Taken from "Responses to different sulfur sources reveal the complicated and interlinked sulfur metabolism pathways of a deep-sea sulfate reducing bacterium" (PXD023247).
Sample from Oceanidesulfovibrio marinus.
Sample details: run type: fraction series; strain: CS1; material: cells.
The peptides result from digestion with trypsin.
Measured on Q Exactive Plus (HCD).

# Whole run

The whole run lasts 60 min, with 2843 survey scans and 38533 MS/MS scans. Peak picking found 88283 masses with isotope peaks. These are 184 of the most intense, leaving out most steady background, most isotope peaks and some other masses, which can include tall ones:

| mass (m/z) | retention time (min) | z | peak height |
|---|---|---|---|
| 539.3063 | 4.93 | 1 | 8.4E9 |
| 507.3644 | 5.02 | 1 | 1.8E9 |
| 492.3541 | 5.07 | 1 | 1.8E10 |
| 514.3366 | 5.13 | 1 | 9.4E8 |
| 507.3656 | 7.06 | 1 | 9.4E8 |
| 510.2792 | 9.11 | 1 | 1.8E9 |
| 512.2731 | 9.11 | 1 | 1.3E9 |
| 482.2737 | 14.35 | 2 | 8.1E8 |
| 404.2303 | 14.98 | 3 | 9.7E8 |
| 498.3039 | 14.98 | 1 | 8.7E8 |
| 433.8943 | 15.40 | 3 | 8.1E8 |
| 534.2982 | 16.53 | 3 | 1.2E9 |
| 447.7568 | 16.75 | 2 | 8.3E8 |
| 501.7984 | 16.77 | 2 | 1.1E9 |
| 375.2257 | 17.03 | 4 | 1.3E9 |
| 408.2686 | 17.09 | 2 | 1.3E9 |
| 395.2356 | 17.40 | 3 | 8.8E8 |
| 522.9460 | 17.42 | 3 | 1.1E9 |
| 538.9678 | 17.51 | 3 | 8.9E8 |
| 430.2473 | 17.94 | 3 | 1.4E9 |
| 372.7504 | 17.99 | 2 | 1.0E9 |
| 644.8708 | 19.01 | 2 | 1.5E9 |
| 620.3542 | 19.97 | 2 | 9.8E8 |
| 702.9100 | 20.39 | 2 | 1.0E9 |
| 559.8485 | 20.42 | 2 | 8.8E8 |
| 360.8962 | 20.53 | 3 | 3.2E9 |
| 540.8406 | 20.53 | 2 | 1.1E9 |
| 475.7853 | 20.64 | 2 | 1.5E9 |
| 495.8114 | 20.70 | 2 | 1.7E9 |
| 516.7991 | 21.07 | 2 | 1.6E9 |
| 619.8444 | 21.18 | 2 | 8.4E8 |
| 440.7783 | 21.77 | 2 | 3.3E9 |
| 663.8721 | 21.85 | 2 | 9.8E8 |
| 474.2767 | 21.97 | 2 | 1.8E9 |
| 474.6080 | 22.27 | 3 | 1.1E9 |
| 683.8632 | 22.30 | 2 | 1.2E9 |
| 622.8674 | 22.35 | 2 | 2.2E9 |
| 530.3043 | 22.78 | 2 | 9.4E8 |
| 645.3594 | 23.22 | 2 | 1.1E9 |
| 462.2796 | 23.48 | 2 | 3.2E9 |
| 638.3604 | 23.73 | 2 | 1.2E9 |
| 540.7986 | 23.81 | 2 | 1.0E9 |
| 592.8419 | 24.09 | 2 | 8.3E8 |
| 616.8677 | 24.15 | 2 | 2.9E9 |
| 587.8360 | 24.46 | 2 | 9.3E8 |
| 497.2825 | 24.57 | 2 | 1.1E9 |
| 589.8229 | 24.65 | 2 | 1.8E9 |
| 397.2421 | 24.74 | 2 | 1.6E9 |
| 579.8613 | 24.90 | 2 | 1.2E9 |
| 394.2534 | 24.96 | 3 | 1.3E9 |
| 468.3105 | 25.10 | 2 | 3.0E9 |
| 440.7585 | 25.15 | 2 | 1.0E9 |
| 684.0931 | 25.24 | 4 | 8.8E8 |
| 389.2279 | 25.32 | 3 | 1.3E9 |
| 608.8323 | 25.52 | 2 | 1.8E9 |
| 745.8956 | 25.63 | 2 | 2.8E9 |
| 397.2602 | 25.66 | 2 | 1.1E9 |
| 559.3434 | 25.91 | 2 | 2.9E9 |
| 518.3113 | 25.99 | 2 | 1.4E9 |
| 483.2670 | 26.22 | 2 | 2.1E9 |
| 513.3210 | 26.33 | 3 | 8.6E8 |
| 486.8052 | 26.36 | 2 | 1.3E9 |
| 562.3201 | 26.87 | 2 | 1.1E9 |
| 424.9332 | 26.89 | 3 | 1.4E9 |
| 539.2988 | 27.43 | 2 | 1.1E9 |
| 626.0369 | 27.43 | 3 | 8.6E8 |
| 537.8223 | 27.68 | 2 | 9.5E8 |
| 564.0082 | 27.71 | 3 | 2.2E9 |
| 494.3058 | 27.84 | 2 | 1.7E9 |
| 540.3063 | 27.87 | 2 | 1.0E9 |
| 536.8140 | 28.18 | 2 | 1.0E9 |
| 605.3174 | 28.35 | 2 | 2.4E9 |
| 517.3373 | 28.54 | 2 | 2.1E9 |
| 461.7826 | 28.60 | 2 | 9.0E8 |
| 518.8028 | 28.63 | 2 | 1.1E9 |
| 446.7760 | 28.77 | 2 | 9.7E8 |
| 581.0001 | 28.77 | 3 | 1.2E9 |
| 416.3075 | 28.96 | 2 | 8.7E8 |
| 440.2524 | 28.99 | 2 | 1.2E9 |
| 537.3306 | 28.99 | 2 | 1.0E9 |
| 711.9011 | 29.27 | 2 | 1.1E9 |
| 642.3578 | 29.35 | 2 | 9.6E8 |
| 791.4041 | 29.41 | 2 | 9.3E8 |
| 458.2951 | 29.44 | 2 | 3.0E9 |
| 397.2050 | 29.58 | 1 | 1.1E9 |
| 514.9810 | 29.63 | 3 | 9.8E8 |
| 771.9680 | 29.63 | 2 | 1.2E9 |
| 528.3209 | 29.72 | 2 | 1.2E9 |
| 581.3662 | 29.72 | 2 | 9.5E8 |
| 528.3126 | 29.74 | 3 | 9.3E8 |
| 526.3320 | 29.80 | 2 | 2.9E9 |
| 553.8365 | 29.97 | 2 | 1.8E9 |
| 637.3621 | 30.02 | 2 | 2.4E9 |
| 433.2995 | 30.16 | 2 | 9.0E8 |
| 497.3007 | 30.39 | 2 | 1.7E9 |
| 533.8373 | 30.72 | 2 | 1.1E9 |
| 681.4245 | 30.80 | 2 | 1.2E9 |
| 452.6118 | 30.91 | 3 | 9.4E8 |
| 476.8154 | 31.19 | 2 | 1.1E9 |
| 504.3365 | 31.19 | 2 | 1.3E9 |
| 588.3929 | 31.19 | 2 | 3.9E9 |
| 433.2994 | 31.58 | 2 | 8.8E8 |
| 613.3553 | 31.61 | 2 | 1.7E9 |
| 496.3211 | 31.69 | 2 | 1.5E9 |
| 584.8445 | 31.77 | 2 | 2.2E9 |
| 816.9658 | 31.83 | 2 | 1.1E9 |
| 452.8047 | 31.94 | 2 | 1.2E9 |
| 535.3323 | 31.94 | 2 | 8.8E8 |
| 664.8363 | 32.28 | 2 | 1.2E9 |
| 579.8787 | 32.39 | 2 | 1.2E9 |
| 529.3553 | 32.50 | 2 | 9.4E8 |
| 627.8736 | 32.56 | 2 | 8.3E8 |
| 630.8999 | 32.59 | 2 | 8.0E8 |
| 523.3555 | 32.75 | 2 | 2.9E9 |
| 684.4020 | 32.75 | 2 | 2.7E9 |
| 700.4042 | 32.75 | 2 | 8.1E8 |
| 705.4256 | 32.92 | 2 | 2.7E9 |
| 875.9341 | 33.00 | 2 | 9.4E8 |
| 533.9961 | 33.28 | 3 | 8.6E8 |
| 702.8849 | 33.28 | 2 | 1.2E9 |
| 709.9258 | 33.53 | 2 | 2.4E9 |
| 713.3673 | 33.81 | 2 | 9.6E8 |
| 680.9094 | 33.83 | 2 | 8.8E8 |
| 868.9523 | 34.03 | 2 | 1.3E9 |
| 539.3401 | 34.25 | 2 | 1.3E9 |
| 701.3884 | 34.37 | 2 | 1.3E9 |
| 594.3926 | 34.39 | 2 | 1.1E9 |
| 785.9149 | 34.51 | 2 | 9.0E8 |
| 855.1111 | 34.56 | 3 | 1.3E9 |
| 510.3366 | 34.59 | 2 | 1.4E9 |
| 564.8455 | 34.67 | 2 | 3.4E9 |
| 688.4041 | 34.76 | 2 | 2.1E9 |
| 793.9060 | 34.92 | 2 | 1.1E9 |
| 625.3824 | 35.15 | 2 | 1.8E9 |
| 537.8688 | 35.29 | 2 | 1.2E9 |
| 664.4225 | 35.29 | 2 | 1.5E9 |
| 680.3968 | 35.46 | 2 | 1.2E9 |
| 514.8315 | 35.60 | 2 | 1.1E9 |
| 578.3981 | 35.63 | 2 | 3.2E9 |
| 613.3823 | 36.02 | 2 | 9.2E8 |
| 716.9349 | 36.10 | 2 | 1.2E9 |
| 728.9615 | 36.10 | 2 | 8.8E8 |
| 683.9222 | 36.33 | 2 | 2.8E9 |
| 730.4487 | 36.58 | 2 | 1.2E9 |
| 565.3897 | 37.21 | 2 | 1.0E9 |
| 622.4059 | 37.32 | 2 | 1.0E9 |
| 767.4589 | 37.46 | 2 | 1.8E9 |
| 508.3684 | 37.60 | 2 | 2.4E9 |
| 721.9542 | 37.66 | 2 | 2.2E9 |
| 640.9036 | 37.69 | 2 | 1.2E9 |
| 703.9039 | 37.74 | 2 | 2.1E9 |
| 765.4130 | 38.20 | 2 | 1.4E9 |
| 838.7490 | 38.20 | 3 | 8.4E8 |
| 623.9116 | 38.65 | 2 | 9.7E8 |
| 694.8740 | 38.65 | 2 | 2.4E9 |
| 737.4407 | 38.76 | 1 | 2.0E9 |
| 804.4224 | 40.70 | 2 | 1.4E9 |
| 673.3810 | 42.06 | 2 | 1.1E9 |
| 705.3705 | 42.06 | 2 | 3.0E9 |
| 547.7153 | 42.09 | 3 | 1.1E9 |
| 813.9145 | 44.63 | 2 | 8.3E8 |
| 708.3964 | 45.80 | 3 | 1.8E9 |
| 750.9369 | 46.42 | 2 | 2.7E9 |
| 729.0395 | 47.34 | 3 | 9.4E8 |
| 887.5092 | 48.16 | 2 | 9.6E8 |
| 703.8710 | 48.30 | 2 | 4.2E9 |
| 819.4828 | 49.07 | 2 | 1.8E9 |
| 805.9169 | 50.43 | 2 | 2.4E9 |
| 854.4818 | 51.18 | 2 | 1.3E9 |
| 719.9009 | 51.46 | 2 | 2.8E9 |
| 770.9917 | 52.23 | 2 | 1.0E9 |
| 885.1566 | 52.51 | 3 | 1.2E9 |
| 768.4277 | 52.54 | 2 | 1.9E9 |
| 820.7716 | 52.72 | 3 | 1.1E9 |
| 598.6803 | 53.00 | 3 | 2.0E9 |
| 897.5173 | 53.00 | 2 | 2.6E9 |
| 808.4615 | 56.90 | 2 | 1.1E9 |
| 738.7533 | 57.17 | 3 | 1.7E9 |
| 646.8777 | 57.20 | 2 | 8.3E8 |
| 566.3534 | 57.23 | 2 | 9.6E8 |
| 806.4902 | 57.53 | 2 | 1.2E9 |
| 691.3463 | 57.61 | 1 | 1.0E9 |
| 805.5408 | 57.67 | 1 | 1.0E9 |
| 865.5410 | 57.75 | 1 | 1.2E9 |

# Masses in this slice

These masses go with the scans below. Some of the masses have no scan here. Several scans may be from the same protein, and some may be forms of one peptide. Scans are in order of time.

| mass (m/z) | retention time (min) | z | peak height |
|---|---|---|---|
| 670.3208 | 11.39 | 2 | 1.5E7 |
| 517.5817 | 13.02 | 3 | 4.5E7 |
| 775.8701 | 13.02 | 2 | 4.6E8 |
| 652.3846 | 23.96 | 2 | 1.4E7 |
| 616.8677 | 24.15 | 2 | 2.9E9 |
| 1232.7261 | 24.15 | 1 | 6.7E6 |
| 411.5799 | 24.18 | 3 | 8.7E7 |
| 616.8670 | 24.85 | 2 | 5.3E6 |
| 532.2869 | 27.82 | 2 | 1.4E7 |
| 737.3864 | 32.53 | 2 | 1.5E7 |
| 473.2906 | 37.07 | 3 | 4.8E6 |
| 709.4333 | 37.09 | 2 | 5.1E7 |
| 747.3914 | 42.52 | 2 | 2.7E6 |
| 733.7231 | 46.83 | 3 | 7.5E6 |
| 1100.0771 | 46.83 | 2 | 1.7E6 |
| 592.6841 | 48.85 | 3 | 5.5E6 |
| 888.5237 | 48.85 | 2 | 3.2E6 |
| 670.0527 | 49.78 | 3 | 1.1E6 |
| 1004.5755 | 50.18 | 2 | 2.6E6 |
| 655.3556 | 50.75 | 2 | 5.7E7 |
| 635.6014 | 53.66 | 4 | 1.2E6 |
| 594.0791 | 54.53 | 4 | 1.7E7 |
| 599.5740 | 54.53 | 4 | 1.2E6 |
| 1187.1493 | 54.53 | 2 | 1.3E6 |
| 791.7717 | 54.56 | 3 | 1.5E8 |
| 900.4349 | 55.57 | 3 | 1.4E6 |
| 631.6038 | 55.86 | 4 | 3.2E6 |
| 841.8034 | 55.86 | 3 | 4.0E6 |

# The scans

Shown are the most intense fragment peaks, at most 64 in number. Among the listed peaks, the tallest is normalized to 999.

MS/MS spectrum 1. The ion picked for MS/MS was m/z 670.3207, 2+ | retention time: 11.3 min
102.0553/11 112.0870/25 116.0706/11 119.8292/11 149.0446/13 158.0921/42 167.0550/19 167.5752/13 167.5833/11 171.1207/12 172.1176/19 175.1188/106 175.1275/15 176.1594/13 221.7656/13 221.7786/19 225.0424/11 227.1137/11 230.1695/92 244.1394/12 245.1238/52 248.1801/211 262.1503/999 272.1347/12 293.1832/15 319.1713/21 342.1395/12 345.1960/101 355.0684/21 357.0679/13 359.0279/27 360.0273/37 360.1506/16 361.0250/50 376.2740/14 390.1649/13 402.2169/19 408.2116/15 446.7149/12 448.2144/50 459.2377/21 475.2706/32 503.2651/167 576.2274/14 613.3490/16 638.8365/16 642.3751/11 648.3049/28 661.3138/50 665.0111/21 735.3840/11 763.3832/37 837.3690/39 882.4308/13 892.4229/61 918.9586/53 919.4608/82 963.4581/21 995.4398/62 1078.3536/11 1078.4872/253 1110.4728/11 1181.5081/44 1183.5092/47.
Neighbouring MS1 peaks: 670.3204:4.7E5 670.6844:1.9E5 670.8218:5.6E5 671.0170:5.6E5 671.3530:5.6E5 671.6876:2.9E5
Suggested sequence: [+229.1629]-DGTPYEADSR
Estimated probability: 99%
Marked peaks:
- 175.1188: y1
- 262.1503: y2
- 448.2144: y4
- 837.3690: y7
- 995.4398: y9
- 345.1960: b1
- 402.2169: b2
- 503.2651: b3
- 763.3832: b5
- 892.4229: b6
- 963.4581: b7
- 1078.4872: b8
- 158.0921: y1-NH3
- 244.1394: y2-H2O
- 245.1238: y2-NH3
- 360.1506: y3-NH3
- 475.2706: a3
- 735.3840: a5
- 661.3138: precursor-H2O^2
- 390.1649: internal PYE
- 576.2274: internal PYEAD
- 102.0553: imm E
- 112.0870: imm R-NH3
- 230.1695: whole tag

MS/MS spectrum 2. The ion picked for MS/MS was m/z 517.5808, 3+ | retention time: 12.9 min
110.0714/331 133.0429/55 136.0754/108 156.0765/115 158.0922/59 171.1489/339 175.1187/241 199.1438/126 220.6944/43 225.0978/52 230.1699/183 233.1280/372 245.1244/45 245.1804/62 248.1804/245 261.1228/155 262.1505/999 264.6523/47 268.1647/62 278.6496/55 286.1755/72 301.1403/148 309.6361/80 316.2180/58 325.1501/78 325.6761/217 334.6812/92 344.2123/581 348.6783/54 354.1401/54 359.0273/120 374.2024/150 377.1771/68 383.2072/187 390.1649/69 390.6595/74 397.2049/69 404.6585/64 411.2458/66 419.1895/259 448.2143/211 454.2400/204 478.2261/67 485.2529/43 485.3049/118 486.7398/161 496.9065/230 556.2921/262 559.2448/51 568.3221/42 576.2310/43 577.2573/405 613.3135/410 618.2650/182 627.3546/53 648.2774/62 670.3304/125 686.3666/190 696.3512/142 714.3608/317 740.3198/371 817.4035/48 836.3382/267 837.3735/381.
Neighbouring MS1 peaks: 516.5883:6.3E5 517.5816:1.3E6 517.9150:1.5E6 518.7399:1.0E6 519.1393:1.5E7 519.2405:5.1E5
Relative to scan 1, the neutral mass is about 211.09 Da heavier. Recurring here: that scan's y1, y2, y4 and y7. Shifted by that mass: that scan's b1 to 556.2921 (b3 here), b2 to 613.3135 (b4 here), b3 to 714.3608 (b5 here).
Suggested sequence: [+229.1629]-NPDGTPYEADSR
Estimated probability: 99%
Marked peaks:
- 175.1187: y1
- 262.1505: y2
- 377.1771: y3
- 448.2143: y4
- 577.2573: y5
- 740.3198: y6
- 837.3735: y7
- 419.1895: y7^2
- 344.2123: b1
- 556.2921: b3
- 613.3135: b4
- 714.3608: b5
- 158.0922: y1-NH3
- 245.1244: y2-NH3
- 559.2448: y5-H2O
- 696.3512: b5-H2O
- 316.2180: a1
- 686.3666: a5
- 233.1280: internal PY-CO
- 261.1228: internal PY
- 390.1649: internal PYE
- 576.2310: internal PYEAD
- 136.0754: imm Y
- 230.1699: whole tag

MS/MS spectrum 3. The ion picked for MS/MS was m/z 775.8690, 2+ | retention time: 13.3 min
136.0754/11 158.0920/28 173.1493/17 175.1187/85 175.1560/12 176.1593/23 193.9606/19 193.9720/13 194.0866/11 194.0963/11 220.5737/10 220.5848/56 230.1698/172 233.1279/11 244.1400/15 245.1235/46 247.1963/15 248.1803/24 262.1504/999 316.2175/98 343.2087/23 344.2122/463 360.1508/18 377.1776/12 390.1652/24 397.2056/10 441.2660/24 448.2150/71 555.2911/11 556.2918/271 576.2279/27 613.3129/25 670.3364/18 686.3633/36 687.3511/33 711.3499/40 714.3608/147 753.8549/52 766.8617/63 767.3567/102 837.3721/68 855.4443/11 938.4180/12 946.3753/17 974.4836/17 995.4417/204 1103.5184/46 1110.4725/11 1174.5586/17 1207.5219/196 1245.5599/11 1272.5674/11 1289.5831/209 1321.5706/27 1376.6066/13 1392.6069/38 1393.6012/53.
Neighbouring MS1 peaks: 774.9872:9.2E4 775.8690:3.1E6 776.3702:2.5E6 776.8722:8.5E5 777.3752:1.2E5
The same neutral mass as scan 2, at another charge and at about the same time. The peaks in common include scan 2's b3, b4, b5, y1, y2, y3, y4 and y7.
Suggested sequence: [+229.1629]-NPDGTPYEADSR
Estimated probability: 99%
Marked peaks:
- 175.1187: y1
- 262.1504: y2
- 377.1776: y3
- 448.2150: y4
- 837.3721: y7
- 938.4180: y8
- 995.4417: y9
- 1110.4725: y10
- 1207.5219: y11
- 344.2122: b1
- 441.2660: b2
- 556.2918: b3
- 613.3129: b4
- 714.3608: b5
- 974.4836: b7
- 1103.5184: b8
- 1174.5586: b9
- 1289.5831: b10
- 1376.6066: b11
- 158.0920: y1-NH3
- 244.1400: y2-H2O
- 245.1235: y2-NH3
- 360.1508: y3-NH3
- 1272.5674: b10-NH3
- 316.2175: a1
- 686.3633: a5
- 766.8617: precursor-H2O^2
- 767.3567: precursor-NH3^2
- 390.1652: internal PYE
- 576.2279: internal PYEAD
- 136.0754: imm Y
- 230.1698: whole tag

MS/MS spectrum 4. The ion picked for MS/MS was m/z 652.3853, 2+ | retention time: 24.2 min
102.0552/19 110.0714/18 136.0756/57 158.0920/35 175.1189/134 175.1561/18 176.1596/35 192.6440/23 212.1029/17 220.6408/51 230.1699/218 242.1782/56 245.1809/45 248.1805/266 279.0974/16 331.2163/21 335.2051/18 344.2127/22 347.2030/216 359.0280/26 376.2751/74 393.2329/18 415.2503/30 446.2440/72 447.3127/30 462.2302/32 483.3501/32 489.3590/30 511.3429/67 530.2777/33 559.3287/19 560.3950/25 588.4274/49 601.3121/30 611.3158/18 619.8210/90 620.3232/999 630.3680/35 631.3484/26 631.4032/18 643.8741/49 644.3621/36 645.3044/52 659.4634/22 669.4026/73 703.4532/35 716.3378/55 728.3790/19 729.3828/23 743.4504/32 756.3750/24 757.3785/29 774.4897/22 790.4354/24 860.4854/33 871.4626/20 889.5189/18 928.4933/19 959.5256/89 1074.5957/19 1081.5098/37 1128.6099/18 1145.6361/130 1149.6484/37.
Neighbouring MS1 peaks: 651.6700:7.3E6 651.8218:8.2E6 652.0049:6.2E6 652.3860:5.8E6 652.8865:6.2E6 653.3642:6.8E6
Suggested sequence: [+229.1629]-NADDVLK[+229.1629]A
Estimated probability: 85%
Marked peaks:
- 447.3127: y2
- 560.3950: y3
- 659.4634: y4
- 774.4897: y5
- 889.5189: y6
- 344.2127: b1
- 415.2503: b2
- 530.2777: b3
- 645.3044: b4
- 643.8741: precursor-NH3^2
- 230.1699: whole tag

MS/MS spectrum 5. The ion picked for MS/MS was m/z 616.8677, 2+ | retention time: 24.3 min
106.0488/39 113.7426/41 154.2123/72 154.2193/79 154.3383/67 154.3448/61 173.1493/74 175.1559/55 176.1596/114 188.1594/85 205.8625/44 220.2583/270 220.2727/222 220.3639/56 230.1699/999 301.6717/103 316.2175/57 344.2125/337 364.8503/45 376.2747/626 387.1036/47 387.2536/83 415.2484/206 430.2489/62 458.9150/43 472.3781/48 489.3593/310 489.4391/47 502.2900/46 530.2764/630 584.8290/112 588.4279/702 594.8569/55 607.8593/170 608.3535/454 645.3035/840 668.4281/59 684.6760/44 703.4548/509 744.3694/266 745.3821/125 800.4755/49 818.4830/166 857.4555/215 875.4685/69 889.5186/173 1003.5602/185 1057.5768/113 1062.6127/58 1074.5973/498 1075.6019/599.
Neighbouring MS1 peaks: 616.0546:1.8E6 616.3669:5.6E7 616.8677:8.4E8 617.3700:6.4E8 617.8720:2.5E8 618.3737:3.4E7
Compared with scan 4, the neutral mass is about 71.04 Da lighter. The peaks in common include scan 4's b1, b2, b3 and b4. Shifted by that mass: scan 4's y2 to 376.2747 (y1 here), y3 to 489.3593 (y2 here), y4 to 588.4279 (y3 here), y5 to 703.4548 (y4 here), y6 to 818.4830 (y5 here).
Suggested sequence: [+229.1629]-NADDVLK[+229.1629]
Estimated probability: 99%
Marked peaks:
- 376.2747: y1
- 489.3593: y2
- 588.4279: y3
- 703.4548: y4
- 818.4830: y5
- 889.5186: y6
- 344.2125: b1
- 415.2484: b2
- 530.2764: b3
- 645.3035: b4
- 744.3694: b5
- 857.4555: b6
- 800.4755: y5-H2O
- 316.2175: a1
- 387.2536: a2
- 607.8593: precursor-H2O^2
- 608.3535: precursor-NH3^2
- 230.1699: whole tag

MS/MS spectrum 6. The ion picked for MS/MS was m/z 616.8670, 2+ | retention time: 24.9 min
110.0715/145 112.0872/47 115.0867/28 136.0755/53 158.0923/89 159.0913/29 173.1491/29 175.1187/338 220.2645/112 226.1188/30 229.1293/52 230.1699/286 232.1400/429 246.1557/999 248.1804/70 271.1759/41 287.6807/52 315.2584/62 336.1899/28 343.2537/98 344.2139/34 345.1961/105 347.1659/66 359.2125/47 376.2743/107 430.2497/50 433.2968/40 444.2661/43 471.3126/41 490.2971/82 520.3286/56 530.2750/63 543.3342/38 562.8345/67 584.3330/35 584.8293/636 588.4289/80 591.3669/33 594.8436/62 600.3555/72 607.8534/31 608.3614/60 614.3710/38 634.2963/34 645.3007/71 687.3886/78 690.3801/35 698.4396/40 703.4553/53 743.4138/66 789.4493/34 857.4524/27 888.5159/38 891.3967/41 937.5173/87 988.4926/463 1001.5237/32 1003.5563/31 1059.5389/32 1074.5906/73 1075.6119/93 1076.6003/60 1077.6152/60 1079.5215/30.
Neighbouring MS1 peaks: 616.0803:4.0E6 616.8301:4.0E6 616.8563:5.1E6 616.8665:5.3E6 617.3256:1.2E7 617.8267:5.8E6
The same precursor as scan 5. Shared peaks include scan 5's b1, b3, b4, b6, y1, y3 and y4.
Suggested sequence: [+229.1629]-NADDVLK[+229.1629]
Estimated probability: 90%
Marked peaks:
- 376.2743: y1
- 588.4289: y3
- 703.4553: y4
- 344.2139: b1
- 530.2750: b3
- 645.3007: b4
- 857.4524: b6
- 607.8534: precursor-H2O^2
- 230.1699: whole tag
Apparently also in the isolation window: [+229.1629]-IQESWDAR (2+, m/z 617.33): y1 175.1187, y2 246.1557, b2 471.3126, b3 600.3555, y5 634.2963, b4 687.3886, y7 891.3967, b6 988.4926

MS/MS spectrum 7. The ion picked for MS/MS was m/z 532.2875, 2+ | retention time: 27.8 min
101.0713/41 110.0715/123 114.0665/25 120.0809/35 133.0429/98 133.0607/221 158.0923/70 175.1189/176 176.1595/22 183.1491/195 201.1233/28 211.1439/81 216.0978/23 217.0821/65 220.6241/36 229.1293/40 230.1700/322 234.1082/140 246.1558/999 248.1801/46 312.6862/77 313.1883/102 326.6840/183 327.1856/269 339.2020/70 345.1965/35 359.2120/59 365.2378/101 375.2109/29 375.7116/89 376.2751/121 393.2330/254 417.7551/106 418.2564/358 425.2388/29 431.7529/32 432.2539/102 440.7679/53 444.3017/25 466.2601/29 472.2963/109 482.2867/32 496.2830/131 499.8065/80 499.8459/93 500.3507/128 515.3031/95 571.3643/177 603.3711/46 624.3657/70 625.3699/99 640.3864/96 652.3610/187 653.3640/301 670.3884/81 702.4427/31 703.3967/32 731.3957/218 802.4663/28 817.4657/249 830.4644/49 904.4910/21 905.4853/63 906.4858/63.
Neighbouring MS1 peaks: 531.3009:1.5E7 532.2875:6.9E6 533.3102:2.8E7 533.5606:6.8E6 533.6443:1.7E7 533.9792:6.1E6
Suggested sequence: [+229.1629]-EIVC[+57.0215]VTN
Estimated probability: 80%
Marked peaks:
- 133.0607: y1
- 234.1082: y2
- 359.2120: b1
- 472.2963: b2
- 571.3643: b3
- 731.3957: b4
- 830.4644: b5
- 216.0978: y2-H2O
- 217.0821: y2-NH3
- 444.3017: a2
- 703.3967: a4
- 802.4663: a5
- 133.0429: imm C(cam)
- 230.1700: whole tag

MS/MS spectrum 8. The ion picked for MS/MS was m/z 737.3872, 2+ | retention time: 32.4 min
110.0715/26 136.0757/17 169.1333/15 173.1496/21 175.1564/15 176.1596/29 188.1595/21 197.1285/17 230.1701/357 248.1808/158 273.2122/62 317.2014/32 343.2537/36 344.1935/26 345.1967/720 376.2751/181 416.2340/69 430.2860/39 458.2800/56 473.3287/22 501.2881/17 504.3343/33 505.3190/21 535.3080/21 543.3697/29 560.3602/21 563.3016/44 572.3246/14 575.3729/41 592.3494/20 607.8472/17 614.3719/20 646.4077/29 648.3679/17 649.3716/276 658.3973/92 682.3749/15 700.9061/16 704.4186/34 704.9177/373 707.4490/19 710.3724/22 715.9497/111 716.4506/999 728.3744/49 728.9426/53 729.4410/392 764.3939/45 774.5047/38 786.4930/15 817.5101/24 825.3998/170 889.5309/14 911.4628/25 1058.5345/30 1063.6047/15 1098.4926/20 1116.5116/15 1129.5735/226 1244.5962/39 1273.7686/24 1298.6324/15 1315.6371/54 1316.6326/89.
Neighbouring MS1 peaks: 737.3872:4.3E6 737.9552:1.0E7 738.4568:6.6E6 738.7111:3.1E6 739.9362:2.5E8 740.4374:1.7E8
Suggested sequence: [+229.1629]-N[+0.9840]AFFDGSEK[+229.1629]
Estimated probability: 99%
Marked peaks:
- 376.2751: y1
- 505.3190: y2
- 592.3494: y3
- 649.3716: y4
- 764.3939: y5
- 911.4628: y6
- 1058.5345: y7
- 1129.5735: y8
- 345.1967: b1
- 416.2340: b2
- 563.3016: b3
- 710.3724: b4
- 825.3998: b5
- 1098.4926: b8
- 317.2014: a1
- 535.3080: a3
- 682.3749: a4
- 728.3744: precursor-H2O^2
- 230.1701: whole tag

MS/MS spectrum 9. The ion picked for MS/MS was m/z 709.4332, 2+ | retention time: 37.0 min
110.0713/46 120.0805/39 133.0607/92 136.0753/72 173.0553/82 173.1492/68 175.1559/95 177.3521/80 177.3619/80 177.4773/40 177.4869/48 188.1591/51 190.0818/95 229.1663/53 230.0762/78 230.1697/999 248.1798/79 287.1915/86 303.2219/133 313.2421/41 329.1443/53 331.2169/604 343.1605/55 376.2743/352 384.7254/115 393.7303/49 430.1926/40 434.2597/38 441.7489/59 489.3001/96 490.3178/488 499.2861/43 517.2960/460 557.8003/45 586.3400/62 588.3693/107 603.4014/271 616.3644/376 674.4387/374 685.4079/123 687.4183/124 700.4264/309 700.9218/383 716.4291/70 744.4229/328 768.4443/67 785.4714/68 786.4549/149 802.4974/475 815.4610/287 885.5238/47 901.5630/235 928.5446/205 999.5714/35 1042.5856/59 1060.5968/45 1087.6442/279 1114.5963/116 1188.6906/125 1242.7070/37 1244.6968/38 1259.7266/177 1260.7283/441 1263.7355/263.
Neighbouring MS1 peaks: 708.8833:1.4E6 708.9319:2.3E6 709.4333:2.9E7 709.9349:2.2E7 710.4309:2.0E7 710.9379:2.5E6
Suggested sequence: [+229.1629]-TWVQAINK[+229.1629]
Estimated probability: 99%
Marked peaks:
- 376.2743: y1
- 490.3178: y2
- 603.4014: y3
- 674.4387: y4
- 802.4974: y5
- 901.5630: y6
- 1087.6442: y7
- 331.2169: b1
- 517.2960: b2
- 616.3644: b3
- 744.4229: b4
- 815.4610: b5
- 928.5446: b6
- 1042.5856: b7
- 785.4714: y5-NH3
- 499.2861: b2-H2O
- 303.2219: a1
- 489.3001: a2
- 588.3693: a3
- 716.4291: a4
- 700.4264: precursor-H2O^2
- 700.9218: precursor-NH3^2
- 230.1697: whole tag

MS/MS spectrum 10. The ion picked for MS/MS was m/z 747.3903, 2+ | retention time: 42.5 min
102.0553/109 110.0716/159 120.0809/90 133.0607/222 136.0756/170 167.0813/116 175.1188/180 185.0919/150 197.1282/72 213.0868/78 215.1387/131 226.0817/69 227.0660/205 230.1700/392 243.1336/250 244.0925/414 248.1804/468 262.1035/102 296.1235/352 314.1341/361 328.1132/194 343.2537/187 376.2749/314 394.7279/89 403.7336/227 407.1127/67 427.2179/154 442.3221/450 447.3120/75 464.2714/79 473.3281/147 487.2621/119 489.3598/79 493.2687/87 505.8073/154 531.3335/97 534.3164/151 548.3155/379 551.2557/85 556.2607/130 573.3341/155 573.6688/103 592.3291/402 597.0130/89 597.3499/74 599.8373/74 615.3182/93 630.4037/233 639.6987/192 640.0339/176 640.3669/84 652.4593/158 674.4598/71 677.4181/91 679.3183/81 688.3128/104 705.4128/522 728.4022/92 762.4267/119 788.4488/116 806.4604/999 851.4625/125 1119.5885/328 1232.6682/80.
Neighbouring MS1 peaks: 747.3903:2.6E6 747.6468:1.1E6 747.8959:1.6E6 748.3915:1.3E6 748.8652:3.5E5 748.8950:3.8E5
Suggested sequence: [+229.1629]-SFQITPSELEN
Estimated probability: 99%
Marked peaks:
- 133.0607: y1
- 262.1035: y2
- 688.3128: y6
- 464.2714: b2
- 592.3291: b3
- 705.4128: b4
- 806.4604: b5
- 1119.5885: b8
- 1232.6682: b9
- 244.0925: y2-H2O
- 788.4488: b5-H2O
- 677.4181: a4
- 296.1235: internal PSE-H2O
- 314.1341: internal PSE
- 427.2179: internal PSEL
- 556.2607: internal PSELE
- 102.0553: imm E
- 120.0809: imm F
- 230.1700: whole tag

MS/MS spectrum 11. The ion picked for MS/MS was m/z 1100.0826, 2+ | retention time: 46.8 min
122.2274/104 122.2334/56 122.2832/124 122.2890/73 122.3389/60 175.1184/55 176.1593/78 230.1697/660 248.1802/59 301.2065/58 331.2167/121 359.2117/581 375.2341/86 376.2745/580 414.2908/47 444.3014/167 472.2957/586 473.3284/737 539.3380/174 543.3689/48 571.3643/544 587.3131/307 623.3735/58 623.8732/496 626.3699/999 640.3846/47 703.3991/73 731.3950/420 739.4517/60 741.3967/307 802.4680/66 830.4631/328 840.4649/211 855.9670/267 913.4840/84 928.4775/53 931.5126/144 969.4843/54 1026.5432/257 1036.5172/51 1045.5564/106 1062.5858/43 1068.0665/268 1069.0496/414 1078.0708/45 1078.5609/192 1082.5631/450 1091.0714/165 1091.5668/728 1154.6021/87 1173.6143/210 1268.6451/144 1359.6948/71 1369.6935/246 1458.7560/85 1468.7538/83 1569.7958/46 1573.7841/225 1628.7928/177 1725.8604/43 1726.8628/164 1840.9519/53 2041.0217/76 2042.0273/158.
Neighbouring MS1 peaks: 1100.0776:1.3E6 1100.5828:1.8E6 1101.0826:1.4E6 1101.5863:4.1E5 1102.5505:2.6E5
Suggested sequence: [+229.1629]-EIVC[+57.0215]VTNQWVN[+0.9840]SYK[+229.1629]
Estimated probability: 99%
Marked peaks:
- 376.2745: y1
- 539.3380: y2
- 626.3699: y3
- 741.3967: y4
- 840.4649: y5
- 1026.5432: y6
- 1154.6021: y7
- 1268.6451: y8
- 1369.6935: y9
- 1468.7538: y10
- 1628.7928: y11
- 1840.9519: y13
- 359.2117: b1
- 472.2957: b2
- 571.3643: b3
- 731.3950: b4
- 830.4631: b5
- 931.5126: b6
- 1045.5564: b7
- 1173.6143: b8
- 1359.6948: b9
- 1458.7560: b10
- 1573.7841: b11
- 331.2167: a1
- 444.3014: a2
- 543.3689: a3
- 703.3991: a4
- 802.4680: a5
- 1091.0714: precursor-H2O^2
- 1091.5668: precursor-NH3^2
- 230.1697: whole tag

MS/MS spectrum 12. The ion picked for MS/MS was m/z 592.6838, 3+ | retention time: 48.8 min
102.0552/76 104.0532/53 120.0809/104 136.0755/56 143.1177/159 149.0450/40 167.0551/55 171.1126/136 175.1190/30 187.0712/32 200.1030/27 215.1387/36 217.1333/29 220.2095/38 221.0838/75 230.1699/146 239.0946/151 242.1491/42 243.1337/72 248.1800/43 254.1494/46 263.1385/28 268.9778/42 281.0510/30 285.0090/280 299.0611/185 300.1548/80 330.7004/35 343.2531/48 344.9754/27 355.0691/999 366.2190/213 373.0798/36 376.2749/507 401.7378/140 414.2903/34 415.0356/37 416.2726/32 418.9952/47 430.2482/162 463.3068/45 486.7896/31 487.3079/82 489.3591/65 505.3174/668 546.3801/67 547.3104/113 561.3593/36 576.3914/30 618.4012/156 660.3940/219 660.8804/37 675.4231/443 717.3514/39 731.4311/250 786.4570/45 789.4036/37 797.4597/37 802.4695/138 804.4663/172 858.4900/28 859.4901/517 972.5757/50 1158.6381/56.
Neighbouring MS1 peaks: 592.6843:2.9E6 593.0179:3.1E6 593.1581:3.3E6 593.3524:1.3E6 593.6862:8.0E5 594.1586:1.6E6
Suggested sequence: [+229.1629]-SVMLAAGLEGIEK[+229.1629]
Estimated probability: 99%
Marked peaks:
- 376.2749: y1
- 505.3174: y2
- 618.4012: y3
- 675.4231: y4
- 804.4663: y5
- 416.2726: b2
- 547.3104: b3
- 660.3940: b4
- 731.4311: b5
- 802.4695: b6
- 859.4901: b7
- 972.5757: b8
- 1158.6381: b10
- 487.3079: y2-H2O
- 786.4570: y5-H2O
- 143.1177: internal GL-CO
- 171.1126: internal GL
- 187.0712: internal EG
- 200.1030: internal AAG
- 215.1387: internal LE-CO
- 242.1491: internal AGL
- 243.1337: internal LE
- 300.1548: internal GLE
- 102.0552: imm E
- 104.0532: imm M
- 230.1699: whole tag

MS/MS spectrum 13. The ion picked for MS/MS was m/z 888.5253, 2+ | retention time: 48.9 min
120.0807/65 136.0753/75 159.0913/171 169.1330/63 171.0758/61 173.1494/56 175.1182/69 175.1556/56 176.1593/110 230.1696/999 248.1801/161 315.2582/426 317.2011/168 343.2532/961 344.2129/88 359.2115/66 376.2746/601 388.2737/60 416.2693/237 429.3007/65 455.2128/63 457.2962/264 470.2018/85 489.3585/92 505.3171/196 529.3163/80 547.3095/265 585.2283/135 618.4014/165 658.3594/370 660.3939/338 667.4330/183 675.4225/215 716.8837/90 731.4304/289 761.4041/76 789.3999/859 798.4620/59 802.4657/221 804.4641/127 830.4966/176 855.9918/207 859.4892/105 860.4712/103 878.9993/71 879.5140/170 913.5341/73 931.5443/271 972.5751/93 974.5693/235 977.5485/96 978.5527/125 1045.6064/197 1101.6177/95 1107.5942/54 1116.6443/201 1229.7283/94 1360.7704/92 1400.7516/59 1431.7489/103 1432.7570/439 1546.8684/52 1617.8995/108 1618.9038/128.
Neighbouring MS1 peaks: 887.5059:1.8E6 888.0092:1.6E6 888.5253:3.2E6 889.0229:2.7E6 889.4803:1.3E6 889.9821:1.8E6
Same neutral mass as scan 12, at another charge and at about the same time. Shared peaks include that scan's b6, b7, b8, y1, y2, y3, y4 and y5.
Suggested sequence: [+229.1629]-SVMLAAGLEGIEK[+229.1629]
Estimated probability: 99%
Marked peaks:
- 376.2746: y1
- 505.3171: y2
- 618.4014: y3
- 675.4225: y4
- 804.4641: y5
- 974.5693: y7
- 1045.6064: y8
- 1116.6443: y9
- 1229.7283: y10
- 1360.7704: y11
- 317.2011: b1
- 416.2693: b2
- 547.3095: b3
- 660.3939: b4
- 731.4304: b5
- 802.4657: b6
- 859.4892: b7
- 972.5751: b8
- 1101.6177: b9
- 1400.7516: b12
- 388.2737: a2
- 879.5140: precursor-H2O^2
- 230.1696: whole tag

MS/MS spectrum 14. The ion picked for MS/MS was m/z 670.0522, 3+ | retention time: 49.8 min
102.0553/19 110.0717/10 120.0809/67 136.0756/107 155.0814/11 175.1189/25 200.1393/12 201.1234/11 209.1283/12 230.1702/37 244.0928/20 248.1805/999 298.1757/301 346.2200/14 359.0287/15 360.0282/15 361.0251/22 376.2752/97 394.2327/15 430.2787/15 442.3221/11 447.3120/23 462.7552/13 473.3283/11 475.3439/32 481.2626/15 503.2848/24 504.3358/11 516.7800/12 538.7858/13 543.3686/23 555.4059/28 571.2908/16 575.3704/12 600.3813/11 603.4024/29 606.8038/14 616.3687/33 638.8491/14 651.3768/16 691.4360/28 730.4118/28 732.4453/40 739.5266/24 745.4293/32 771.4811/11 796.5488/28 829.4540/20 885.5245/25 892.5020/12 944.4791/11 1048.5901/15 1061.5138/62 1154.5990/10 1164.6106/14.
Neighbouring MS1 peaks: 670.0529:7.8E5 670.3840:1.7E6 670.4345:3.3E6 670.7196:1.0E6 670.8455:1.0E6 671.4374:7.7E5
Suggested sequence: [+229.1629]-VLLLAGPGNN[+0.9840]GGDAVALAR
Estimated probability: 85%
Marked peaks:
- 175.1189: y1
- 430.2787: y4
- 600.3813: y6
- 829.4540: y9
- 944.4791: y10
- 606.8038: y13^2
- 442.3221: b2
- 555.4059: b3
- 739.5266: b5
- 796.5488: b6
- 230.1702: whole tag

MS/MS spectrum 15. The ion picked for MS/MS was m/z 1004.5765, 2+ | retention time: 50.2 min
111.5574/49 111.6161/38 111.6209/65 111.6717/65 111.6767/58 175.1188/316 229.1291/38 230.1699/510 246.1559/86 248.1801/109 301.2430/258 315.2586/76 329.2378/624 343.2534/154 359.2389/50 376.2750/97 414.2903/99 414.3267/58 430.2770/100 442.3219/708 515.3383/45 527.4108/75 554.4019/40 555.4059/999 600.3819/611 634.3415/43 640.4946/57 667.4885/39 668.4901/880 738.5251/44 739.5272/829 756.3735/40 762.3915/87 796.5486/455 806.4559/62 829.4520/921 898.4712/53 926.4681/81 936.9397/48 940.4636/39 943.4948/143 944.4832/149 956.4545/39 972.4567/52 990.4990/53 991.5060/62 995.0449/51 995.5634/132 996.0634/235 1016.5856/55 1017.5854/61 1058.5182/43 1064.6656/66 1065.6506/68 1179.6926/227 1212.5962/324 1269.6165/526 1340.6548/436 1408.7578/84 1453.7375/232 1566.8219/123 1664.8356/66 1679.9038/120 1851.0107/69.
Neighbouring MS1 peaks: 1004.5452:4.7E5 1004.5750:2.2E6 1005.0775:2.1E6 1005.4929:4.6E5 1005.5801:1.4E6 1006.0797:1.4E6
The same neutral mass as scan 14, in a different charge state and at about the same time. Recurring here: that scan's b3, b5, b6, y1, y4, y6, y9 and y10.
Suggested sequence: [+229.1629]-VLLLAGPGNN[+0.9840]GGDAVALAR
Estimated probability: 70%
Could also be: [+229.1629]-VLLLAGPGN[+0.9840]NGGDAVALAR (25%)
Marked peaks (best match):
- 175.1188: y1
- 246.1559: y2
- 359.2389: y3
- 430.2770: y4
- 600.3819: y6
- 829.4520: y9
- 944.4832: y10
- 1058.5182: y11
- 1212.5962: y13
- 1269.6165: y14
- 1340.6548: y15
- 1453.7375: y16
- 1566.8219: y17
- 1679.9038: y18
- 329.2378: b1
- 442.3219: b2
- 555.4059: b3
- 668.4901: b4
- 739.5272: b5
- 796.5486: b6
- 1064.6656: b9
- 1179.6926: b10
- 1408.7578: b13
- 229.1291: y2-NH3
- 926.4681: y10-H2O
- 301.2430: a1
- 414.3267: a2
- 527.4108: a3
- 640.4946: a4
- 995.5634: precursor-H2O^2
- 996.0634: precursor-NH3^2
- 230.1699: whole tag

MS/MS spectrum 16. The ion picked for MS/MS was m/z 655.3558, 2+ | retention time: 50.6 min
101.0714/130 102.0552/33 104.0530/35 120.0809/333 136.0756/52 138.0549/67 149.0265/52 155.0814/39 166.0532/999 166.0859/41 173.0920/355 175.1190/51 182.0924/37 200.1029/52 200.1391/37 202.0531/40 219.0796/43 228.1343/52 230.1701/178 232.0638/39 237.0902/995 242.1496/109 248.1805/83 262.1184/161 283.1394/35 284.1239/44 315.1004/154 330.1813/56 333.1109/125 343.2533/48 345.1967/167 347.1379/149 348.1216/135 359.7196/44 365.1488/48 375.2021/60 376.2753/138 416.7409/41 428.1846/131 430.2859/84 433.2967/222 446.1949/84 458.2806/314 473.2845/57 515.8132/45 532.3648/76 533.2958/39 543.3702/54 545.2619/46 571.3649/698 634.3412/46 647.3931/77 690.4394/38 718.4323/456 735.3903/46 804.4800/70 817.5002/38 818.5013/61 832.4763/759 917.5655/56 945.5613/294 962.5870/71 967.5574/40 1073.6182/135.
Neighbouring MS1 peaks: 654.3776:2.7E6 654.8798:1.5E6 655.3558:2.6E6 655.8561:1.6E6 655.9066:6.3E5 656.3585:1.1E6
Suggested sequence: [+229.1629]-DIIFNLQAM[+15.9949]
Estimated probability: 99%
Marked peaks:
- 166.0532: y1
- 237.0902: y2
- 365.1488: y3
- 345.1967: b1
- 458.2806: b2
- 571.3649: b3
- 718.4323: b4
- 832.4763: b5
- 945.5613: b6
- 1073.6182: b7
- 102.0552: y1-CH4SO
- 173.0920: y2-CH4SO
- 219.0796: y2-H2O
- 347.1379: y3-H2O
- 348.1216: y3-NH3
- 430.2859: a2
- 543.3702: a3
- 690.4394: a4
- 804.4800: a5
- 917.5655: a6
- 200.1029: internal QA
- 200.1391: internal NL-CO
- 228.1343: internal NL
- 242.1496: internal LQ
- 262.1184: internal FN
- 375.2021: internal IFN
- 101.0714: imm Q
- 104.0530: imm M
- 120.0809: imm F
- 230.1701: whole tag

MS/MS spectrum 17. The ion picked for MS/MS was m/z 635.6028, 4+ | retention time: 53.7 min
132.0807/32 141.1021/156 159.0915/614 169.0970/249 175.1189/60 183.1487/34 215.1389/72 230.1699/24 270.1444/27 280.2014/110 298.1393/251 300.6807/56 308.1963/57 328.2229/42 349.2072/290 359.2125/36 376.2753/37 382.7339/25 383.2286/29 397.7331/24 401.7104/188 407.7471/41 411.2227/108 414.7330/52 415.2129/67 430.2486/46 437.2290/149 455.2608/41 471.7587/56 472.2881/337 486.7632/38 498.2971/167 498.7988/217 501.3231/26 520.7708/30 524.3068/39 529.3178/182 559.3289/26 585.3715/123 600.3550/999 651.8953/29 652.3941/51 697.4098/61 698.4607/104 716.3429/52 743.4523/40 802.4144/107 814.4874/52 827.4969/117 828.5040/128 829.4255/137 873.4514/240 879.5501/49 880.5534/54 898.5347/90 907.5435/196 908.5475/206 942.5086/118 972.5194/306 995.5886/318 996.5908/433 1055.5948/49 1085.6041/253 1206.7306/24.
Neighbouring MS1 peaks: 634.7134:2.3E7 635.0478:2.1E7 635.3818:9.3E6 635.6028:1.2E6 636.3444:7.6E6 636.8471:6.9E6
Suggested sequence: [+229.1629]-ALLTDAVASLVDTPDPAM[+15.9949]HK[+229.1629]
Estimated probability: 90%
Marked peaks:
- 376.2753: y1
- 414.7330: y5^2
- 520.7708: y7^2
- 743.4523: b5
- 814.4874: b6
- 382.7339: y5-CH4SO^2
- 230.1699: whole tag
Apparently also in the isolation window: [+229.1629]-EAVAPPIPAELLPTVR (3+, m/z 634.71): y1 175.1189, b2 430.2486, y4 472.2881, b3 529.3178, y5 585.3715, b4 600.3550, b5 697.4098, y7 827.4969, y8 898.5347, b7 907.5435, y9 995.5886

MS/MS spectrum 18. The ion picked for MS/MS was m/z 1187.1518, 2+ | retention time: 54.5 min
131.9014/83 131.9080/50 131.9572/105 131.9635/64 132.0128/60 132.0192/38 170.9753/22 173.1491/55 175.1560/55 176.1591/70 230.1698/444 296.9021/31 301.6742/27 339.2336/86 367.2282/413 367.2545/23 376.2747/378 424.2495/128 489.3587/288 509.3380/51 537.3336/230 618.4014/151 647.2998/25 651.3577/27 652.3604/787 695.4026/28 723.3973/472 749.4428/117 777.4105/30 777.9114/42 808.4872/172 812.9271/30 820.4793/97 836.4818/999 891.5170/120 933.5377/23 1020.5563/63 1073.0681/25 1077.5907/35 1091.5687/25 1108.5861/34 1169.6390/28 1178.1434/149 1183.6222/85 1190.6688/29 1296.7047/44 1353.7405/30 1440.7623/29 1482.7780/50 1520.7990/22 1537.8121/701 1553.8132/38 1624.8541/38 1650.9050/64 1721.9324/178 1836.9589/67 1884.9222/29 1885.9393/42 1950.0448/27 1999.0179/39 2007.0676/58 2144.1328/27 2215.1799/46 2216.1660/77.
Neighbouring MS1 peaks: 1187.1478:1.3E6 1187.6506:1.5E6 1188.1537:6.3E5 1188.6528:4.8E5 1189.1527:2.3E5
Suggested sequence: [+229.1629]-HGIDALPGSLYEAAMELK[+229.1629]
Estimated probability: 99%
Marked peaks:
- 376.2747: y1
- 489.3587: y2
- 618.4014: y3
- 749.4428: y4
- 820.4793: y5
- 891.5170: y6
- 1020.5563: y7
- 1183.6222: y8
- 1296.7047: y9
- 1440.7623: y11
- 1537.8121: y12
- 1650.9050: y13
- 1721.9324: y14
- 1836.9589: y15
- 1950.0448: y16
- 2007.0676: y17
- 367.2282: b1
- 424.2495: b2
- 537.3336: b3
- 652.3604: b4
- 723.3973: b5
- 836.4818: b6
- 933.5377: b7
- 1077.5907: b9
- 1190.6688: b10
- 1353.7405: b11
- 1482.7780: b12
- 1553.8132: b13
- 777.4105: b13^2
- 1624.8541: b14
- 812.9271: b14^2
- 1884.9222: b16
- 339.2336: a1
- 509.3380: a3
- 695.4026: a5
- 808.4872: a6
- 1178.1434: precursor-H2O^2
- 647.2998: internal PGSLYE
- 230.1698: whole tag
- 777.9114: b13^2+i
- 1885.9393: b16+i

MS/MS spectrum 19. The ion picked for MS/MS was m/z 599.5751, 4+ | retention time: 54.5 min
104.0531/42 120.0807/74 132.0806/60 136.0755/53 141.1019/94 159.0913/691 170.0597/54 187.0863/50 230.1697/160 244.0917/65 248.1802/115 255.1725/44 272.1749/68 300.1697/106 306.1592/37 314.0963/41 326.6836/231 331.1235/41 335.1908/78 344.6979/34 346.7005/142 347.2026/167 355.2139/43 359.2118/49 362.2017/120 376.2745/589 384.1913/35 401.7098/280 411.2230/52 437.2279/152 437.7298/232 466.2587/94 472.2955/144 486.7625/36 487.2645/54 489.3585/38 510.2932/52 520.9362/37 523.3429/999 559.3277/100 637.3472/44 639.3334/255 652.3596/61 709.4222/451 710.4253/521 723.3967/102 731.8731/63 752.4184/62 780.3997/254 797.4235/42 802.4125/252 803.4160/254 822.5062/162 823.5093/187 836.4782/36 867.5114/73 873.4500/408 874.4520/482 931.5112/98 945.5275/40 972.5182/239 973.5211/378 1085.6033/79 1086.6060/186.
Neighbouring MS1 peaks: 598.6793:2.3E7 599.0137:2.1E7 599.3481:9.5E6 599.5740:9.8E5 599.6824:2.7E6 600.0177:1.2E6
Suggested sequence: [+229.1629]-HGIDALPGSLYEAAMELK[+229.1629] plus a sodium ion in place of a proton (+21.982 Da), site not determined
Estimated probability: 40%
Marked peaks:
- 376.2745: y1
- 489.3585: y2
- 731.8731: y11^2
- 780.3997: y12^2
- 652.3596: b4
- 326.6836: b4^2
- 723.3967: b5
- 362.2017: b5^2
- 836.4782: b6
- 104.0531: imm M
- 136.0755: imm Y
- 230.1697: whole tag

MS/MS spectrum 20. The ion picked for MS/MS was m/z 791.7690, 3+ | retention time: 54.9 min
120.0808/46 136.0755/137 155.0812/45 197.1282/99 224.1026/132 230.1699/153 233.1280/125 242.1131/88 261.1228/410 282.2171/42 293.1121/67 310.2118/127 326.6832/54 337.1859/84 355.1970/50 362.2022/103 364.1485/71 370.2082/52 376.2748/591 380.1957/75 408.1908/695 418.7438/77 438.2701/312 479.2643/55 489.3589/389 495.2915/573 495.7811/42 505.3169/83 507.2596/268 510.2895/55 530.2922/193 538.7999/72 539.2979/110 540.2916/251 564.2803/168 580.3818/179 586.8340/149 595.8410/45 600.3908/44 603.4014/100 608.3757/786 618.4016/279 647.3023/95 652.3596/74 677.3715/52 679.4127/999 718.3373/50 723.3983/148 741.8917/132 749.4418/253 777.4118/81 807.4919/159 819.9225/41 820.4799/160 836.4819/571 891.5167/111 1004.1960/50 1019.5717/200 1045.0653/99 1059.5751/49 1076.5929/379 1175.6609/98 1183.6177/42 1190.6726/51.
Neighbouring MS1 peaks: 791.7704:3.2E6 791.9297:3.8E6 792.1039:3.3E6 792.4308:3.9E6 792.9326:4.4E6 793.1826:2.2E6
The same neutral mass as scan 18, in a different charge state and at about the same time. Recurring here: scan 18's b13^2, y1, y2, y3, y4, y5, y6 and y8.
Suggested sequence: [+229.1629]-HGIDALPGSLYEAAMELK[+229.1629]
Estimated probability: 99%
Marked peaks:
- 376.2748: y1
- 489.3589: y2
- 618.4016: y3
- 749.4418: y4
- 820.4799: y5
- 891.5167: y6
- 1183.6177: y8
- 652.3596: b4
- 326.6832: b4^2
- 723.3983: b5
- 362.2022: b5^2
- 836.4819: b6
- 418.7438: b6^2
- 495.7811: b8^2
- 539.2979: b9^2
- 1190.6726: b10
- 595.8410: b10^2
- 677.3715: b11^2
- 741.8917: b12^2
- 777.4118: b13^2
- 600.3908: y3-H2O
- 1059.5751: b9-H2O
- 530.2922: b9-H2O^2
- 586.8340: b10-H2O^2
- 224.1026: internal PGS-H2O
- 242.1131: internal PGS
- 355.1970: internal LPGS
- 364.1485: internal YEA
- 647.3023: internal PGSLYE
- 136.0755: imm Y
- 230.1699: whole tag

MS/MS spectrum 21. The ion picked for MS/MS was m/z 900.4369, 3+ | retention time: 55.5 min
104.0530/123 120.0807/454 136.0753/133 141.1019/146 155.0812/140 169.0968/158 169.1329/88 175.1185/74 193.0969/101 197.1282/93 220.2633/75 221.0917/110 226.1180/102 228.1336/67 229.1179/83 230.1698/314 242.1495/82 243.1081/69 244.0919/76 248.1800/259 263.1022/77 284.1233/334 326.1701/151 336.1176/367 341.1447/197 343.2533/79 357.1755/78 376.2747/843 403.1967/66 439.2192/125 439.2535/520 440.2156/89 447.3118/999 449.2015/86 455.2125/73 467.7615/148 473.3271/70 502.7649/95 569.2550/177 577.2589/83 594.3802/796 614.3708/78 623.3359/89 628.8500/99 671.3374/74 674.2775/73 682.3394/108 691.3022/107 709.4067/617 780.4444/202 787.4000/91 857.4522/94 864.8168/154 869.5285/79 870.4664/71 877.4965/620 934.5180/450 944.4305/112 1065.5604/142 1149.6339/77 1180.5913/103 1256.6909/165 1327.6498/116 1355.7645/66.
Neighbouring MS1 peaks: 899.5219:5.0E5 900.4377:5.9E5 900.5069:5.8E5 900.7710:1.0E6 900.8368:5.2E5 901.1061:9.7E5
Suggested sequence: GYDLQNPVEENIFDMGPADFAK[+229.1629]
Estimated probability: 99%
Marked peaks:
- 376.2747: y1
- 447.3118: y2
- 594.3802: y3
- 709.4067: y4
- 780.4444: y5
- 877.4965: y6
- 439.2535: y6^2
- 934.5180: y7
- 467.7615: y7^2
- 1065.5604: y8
- 1180.5913: y9
- 1327.6498: y10
- 221.0917: b2
- 336.1176: b3
- 449.2015: b4
- 577.2589: b5
- 691.3022: b6
- 674.2775: b6-NH3
- 193.0969: a2
- 141.1019: internal PA-CO
- 155.0812: internal GP
- 169.0968: internal PA
- 169.1329: internal PV-CO
- 197.1282: internal PV
- 226.1180: internal GPA
- 228.1336: internal NI
- 229.1179: internal DL
- 242.1495: internal LQ
- 243.1081: internal QN
- 244.0919: internal EN
- 263.1022: internal FD
- 284.1233: internal PAD
- 326.1701: internal PVE
- 341.1447: internal GPAD
- 357.1755: internal DLQ
- 440.2156: internal NPVE
- 455.2125: internal PVEE
- 569.2550: internal PVEEN
- 682.3394: internal PVEENI
- 104.0530: imm M
- 120.0807: imm F
- 136.0753: imm Y
- 230.1698: whole tag

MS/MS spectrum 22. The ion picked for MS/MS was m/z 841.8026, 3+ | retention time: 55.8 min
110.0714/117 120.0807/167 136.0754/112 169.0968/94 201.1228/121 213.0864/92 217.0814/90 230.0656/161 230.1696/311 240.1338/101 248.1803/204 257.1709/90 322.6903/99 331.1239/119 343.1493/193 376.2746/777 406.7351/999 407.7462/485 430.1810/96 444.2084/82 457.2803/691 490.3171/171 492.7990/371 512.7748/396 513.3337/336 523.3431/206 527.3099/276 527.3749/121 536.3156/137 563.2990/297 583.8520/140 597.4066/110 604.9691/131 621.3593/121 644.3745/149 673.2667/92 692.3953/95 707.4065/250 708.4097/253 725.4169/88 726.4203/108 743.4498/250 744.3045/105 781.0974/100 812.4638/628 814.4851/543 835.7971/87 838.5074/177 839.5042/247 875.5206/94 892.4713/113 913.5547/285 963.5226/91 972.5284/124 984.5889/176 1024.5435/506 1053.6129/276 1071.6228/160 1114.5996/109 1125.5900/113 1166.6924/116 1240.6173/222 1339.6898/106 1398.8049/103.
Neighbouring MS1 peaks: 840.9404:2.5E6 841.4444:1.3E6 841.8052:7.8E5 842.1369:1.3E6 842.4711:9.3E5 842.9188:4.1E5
Relative to scan 17, the neutral mass is about 16.00 Da lighter. Shared peaks include that scan's b5, b6 and y1. Shifted by that mass, divided by the ion's charge: that scan's y5^2 to 406.7351, y7^2 to 512.7748.
Suggested sequence: [+229.1629]-ALLTDAVASLVDTPDPAMHK[+229.1629]
Estimated probability: 99%
Marked peaks:
- 376.2746: y1
- 513.3337: y2
- 257.1709: y2^2
- 644.3745: y3
- 322.6903: y3^2
- 812.4638: y5
- 406.7351: y5^2
- 1024.5435: y7
- 512.7748: y7^2
- 1125.5900: y8
- 563.2990: y8^2
- 1240.6173: y9
- 1339.6898: y10
- 527.3749: b3
- 743.4498: b5
- 814.4851: b6
- 913.5547: b7
- 984.5889: b8
- 1071.6228: b9
- 1398.8049: b12
- 1053.6129: b9-H2O
- 1166.6924: b10-H2O
- 835.7971: precursor-H2O^3
- 169.0968: internal PA
- 201.1228: internal SL
- 213.0864: internal PD
- 217.0814: internal TD
- 110.0714: imm H
- 230.1696: whole tag

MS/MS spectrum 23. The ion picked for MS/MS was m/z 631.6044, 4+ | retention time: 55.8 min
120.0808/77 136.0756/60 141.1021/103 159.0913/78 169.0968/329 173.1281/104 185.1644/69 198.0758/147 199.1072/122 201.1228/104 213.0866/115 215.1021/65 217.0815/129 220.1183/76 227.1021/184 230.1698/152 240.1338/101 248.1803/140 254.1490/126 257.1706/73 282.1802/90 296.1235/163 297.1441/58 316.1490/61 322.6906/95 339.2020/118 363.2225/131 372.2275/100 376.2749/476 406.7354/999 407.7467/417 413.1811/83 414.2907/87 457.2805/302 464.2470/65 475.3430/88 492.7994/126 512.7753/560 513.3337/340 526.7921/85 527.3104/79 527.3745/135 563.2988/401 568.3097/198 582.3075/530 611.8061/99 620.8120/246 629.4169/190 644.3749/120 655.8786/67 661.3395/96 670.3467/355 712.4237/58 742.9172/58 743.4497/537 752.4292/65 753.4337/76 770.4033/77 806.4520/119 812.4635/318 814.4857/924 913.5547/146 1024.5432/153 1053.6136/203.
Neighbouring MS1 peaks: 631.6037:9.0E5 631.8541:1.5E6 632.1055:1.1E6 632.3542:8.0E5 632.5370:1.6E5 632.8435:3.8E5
The same neutral mass as scan 22, in a different charge state and at about the same time. Recurring here: scan 22's y2^2, y3, y3^2, y5, y5^2, y7, y7^2 and y8^2.
Suggested sequence: [+229.1629]-ALLTDAVASLVDTPDPAMHK[+229.1629]
Estimated probability: 99%
Marked peaks:
- 376.2749: y1
- 513.3337: y2
- 257.1706: y2^2
- 644.3749: y3
- 322.6906: y3^2
- 812.4635: y5
- 406.7354: y5^2
- 464.2470: y6^2
- 1024.5432: y7
- 512.7753: y7^2
- 563.2988: y8^2
- 620.8120: y9^2
- 670.3467: y10^2
- 770.4033: y12^2
- 414.2907: b2
- 527.3745: b3
- 743.4497: b5
- 814.4857: b6
- 913.5547: b7
- 611.8061: y9-H2O^2
- 661.3395: y10-H2O^2
- 1053.6136: b9-H2O
- 141.1021: internal PA-CO
- 169.0968: internal PA
- 173.1281: internal SL-CO
- 199.1072: internal TP
- 201.1228: internal SL
- 213.0866: internal PD
- 215.1021: internal VD
- 217.0815: internal TD
- 316.1490: internal VDT
- 230.1698: whole tag

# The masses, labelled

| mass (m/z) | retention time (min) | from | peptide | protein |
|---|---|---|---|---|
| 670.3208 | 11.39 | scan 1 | [+229.1629]-DGTPYEADSR | Glutamine synthetase (A0A6P1ZJN8) |
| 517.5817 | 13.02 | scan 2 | [+229.1629]-NPDGTPYEADSR | Glutamine synthetase (A0A6P1ZJN8) |
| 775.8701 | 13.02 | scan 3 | [+229.1629]-NPDGTPYEADSR | Glutamine synthetase (A0A6P1ZJN8) |
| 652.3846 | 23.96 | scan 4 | [+229.1629]-NADDVLK[+229.1629]A | Glutamine synthetase (A0A6P1ZJN8) |
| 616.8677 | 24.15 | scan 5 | [+229.1629]-NADDVLK[+229.1629] | Glutamine synthetase (A0A6P1ZJN8) |
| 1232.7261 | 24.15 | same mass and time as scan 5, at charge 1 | [+229.1629]-NADDVLK[+229.1629] | Glutamine synthetase (A0A6P1ZJN8) |
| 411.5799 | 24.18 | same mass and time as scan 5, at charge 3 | [+229.1629]-NADDVLK[+229.1629] | Glutamine synthetase (A0A6P1ZJN8) |
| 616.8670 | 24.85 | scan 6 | [+229.1629]-NADDVLK[+229.1629] | Glutamine synthetase (A0A6P1ZJN8) |
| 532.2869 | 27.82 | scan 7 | [+229.1629]-EIVC[+57.0215]VTN (uncertain) | Glutamine synthetase (A0A6P1ZJN8), if the peptide is right |
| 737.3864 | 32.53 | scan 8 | [+229.1629]-N[+0.9840]AFFDGSEK[+229.1629] | Glutamine synthetase (A0A6P1ZJN8) |
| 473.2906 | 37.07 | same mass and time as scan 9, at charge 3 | [+229.1629]-TWVQAINK[+229.1629] | nnrE |
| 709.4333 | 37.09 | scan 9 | [+229.1629]-TWVQAINK[+229.1629] | nnrE |
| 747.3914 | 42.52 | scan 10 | [+229.1629]-SFQITPSELEN | Glutamine synthetase (A0A6P1ZJN8) |
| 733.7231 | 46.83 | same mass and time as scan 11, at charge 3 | [+229.1629]-EIVC[+57.0215]VTNQWVN[+0.9840]SYK[+229.1629] | Glutamine synthetase (A0A6P1ZJN8) |
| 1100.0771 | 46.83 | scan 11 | [+229.1629]-EIVC[+57.0215]VTNQWVN[+0.9840]SYK[+229.1629] | Glutamine synthetase (A0A6P1ZJN8) |
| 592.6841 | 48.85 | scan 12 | [+229.1629]-SVMLAAGLEGIEK[+229.1629] | Glutamine synthetase (A0A6P1ZJN8) |
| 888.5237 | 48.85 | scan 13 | [+229.1629]-SVMLAAGLEGIEK[+229.1629] | Glutamine synthetase (A0A6P1ZJN8) |
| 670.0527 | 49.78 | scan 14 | [+229.1629]-VLLLAGPGNN[+0.9840]GGDAVALAR | nnrE |
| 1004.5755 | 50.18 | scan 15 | [+229.1629]-VLLLAGPGNN[+0.9840]GGDAVALAR (site uncertain) | nnrE |
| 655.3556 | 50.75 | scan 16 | [+229.1629]-DIIFNLQAM[+15.9949] | Glutamine synthetase (A0A6P1ZJN8) |
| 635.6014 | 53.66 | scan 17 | [+229.1629]-ALLTDAVASLVDTPDPAM[+15.9949]HK[+229.1629] | nnrE |
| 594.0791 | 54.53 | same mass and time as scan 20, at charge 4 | [+229.1629]-HGIDALPGSLYEAAMELK[+229.1629] | Glutamine synthetase (A0A6P1ZJN8) |
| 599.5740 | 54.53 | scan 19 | [+229.1629]-HGIDALPGSLYEAAMELK[+229.1629] with a sodium ion in place of a proton (+21.982 Da) (unlocalised) (only a guess) | Glutamine synthetase (A0A6P1ZJN8), if the peptide is right |
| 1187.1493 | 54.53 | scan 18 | [+229.1629]-HGIDALPGSLYEAAMELK[+229.1629] | Glutamine synthetase (A0A6P1ZJN8) |
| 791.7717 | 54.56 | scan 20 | [+229.1629]-HGIDALPGSLYEAAMELK[+229.1629] | Glutamine synthetase (A0A6P1ZJN8) |
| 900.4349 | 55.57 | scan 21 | GYDLQNPVEENIFDMGPADFAK[+229.1629] | Glutamine synthetase (A0A6P1ZJN8) |
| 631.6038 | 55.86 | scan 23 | [+229.1629]-ALLTDAVASLVDTPDPAMHK[+229.1629] | nnrE |
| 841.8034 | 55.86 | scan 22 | [+229.1629]-ALLTDAVASLVDTPDPAMHK[+229.1629] | nnrE |

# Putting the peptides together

- Scans 1, 2, 3, 4, 5, 6, 8, 10, 11, 12, 13, 16, 18, 20 and 21: 11 peptides of Glutamine synthetase (DQK91_03950, A0A6P1ZJN8). These scans cover residues 11-18, 40-50, 104-115, 172-180, 257-265, 285-298 and 352-404 of its 448 residues. Scans 7 and 19 may belong here too.
- Scans 9, 14, 15, 17, 22 and 23: 3 peptides of Bifunctional NAD(P)H-hydrate repair enzyme (nnrE, A0ABX6NKW3). These scans cover residues 70-88, 176-183 and 258-277 of its 574 residues.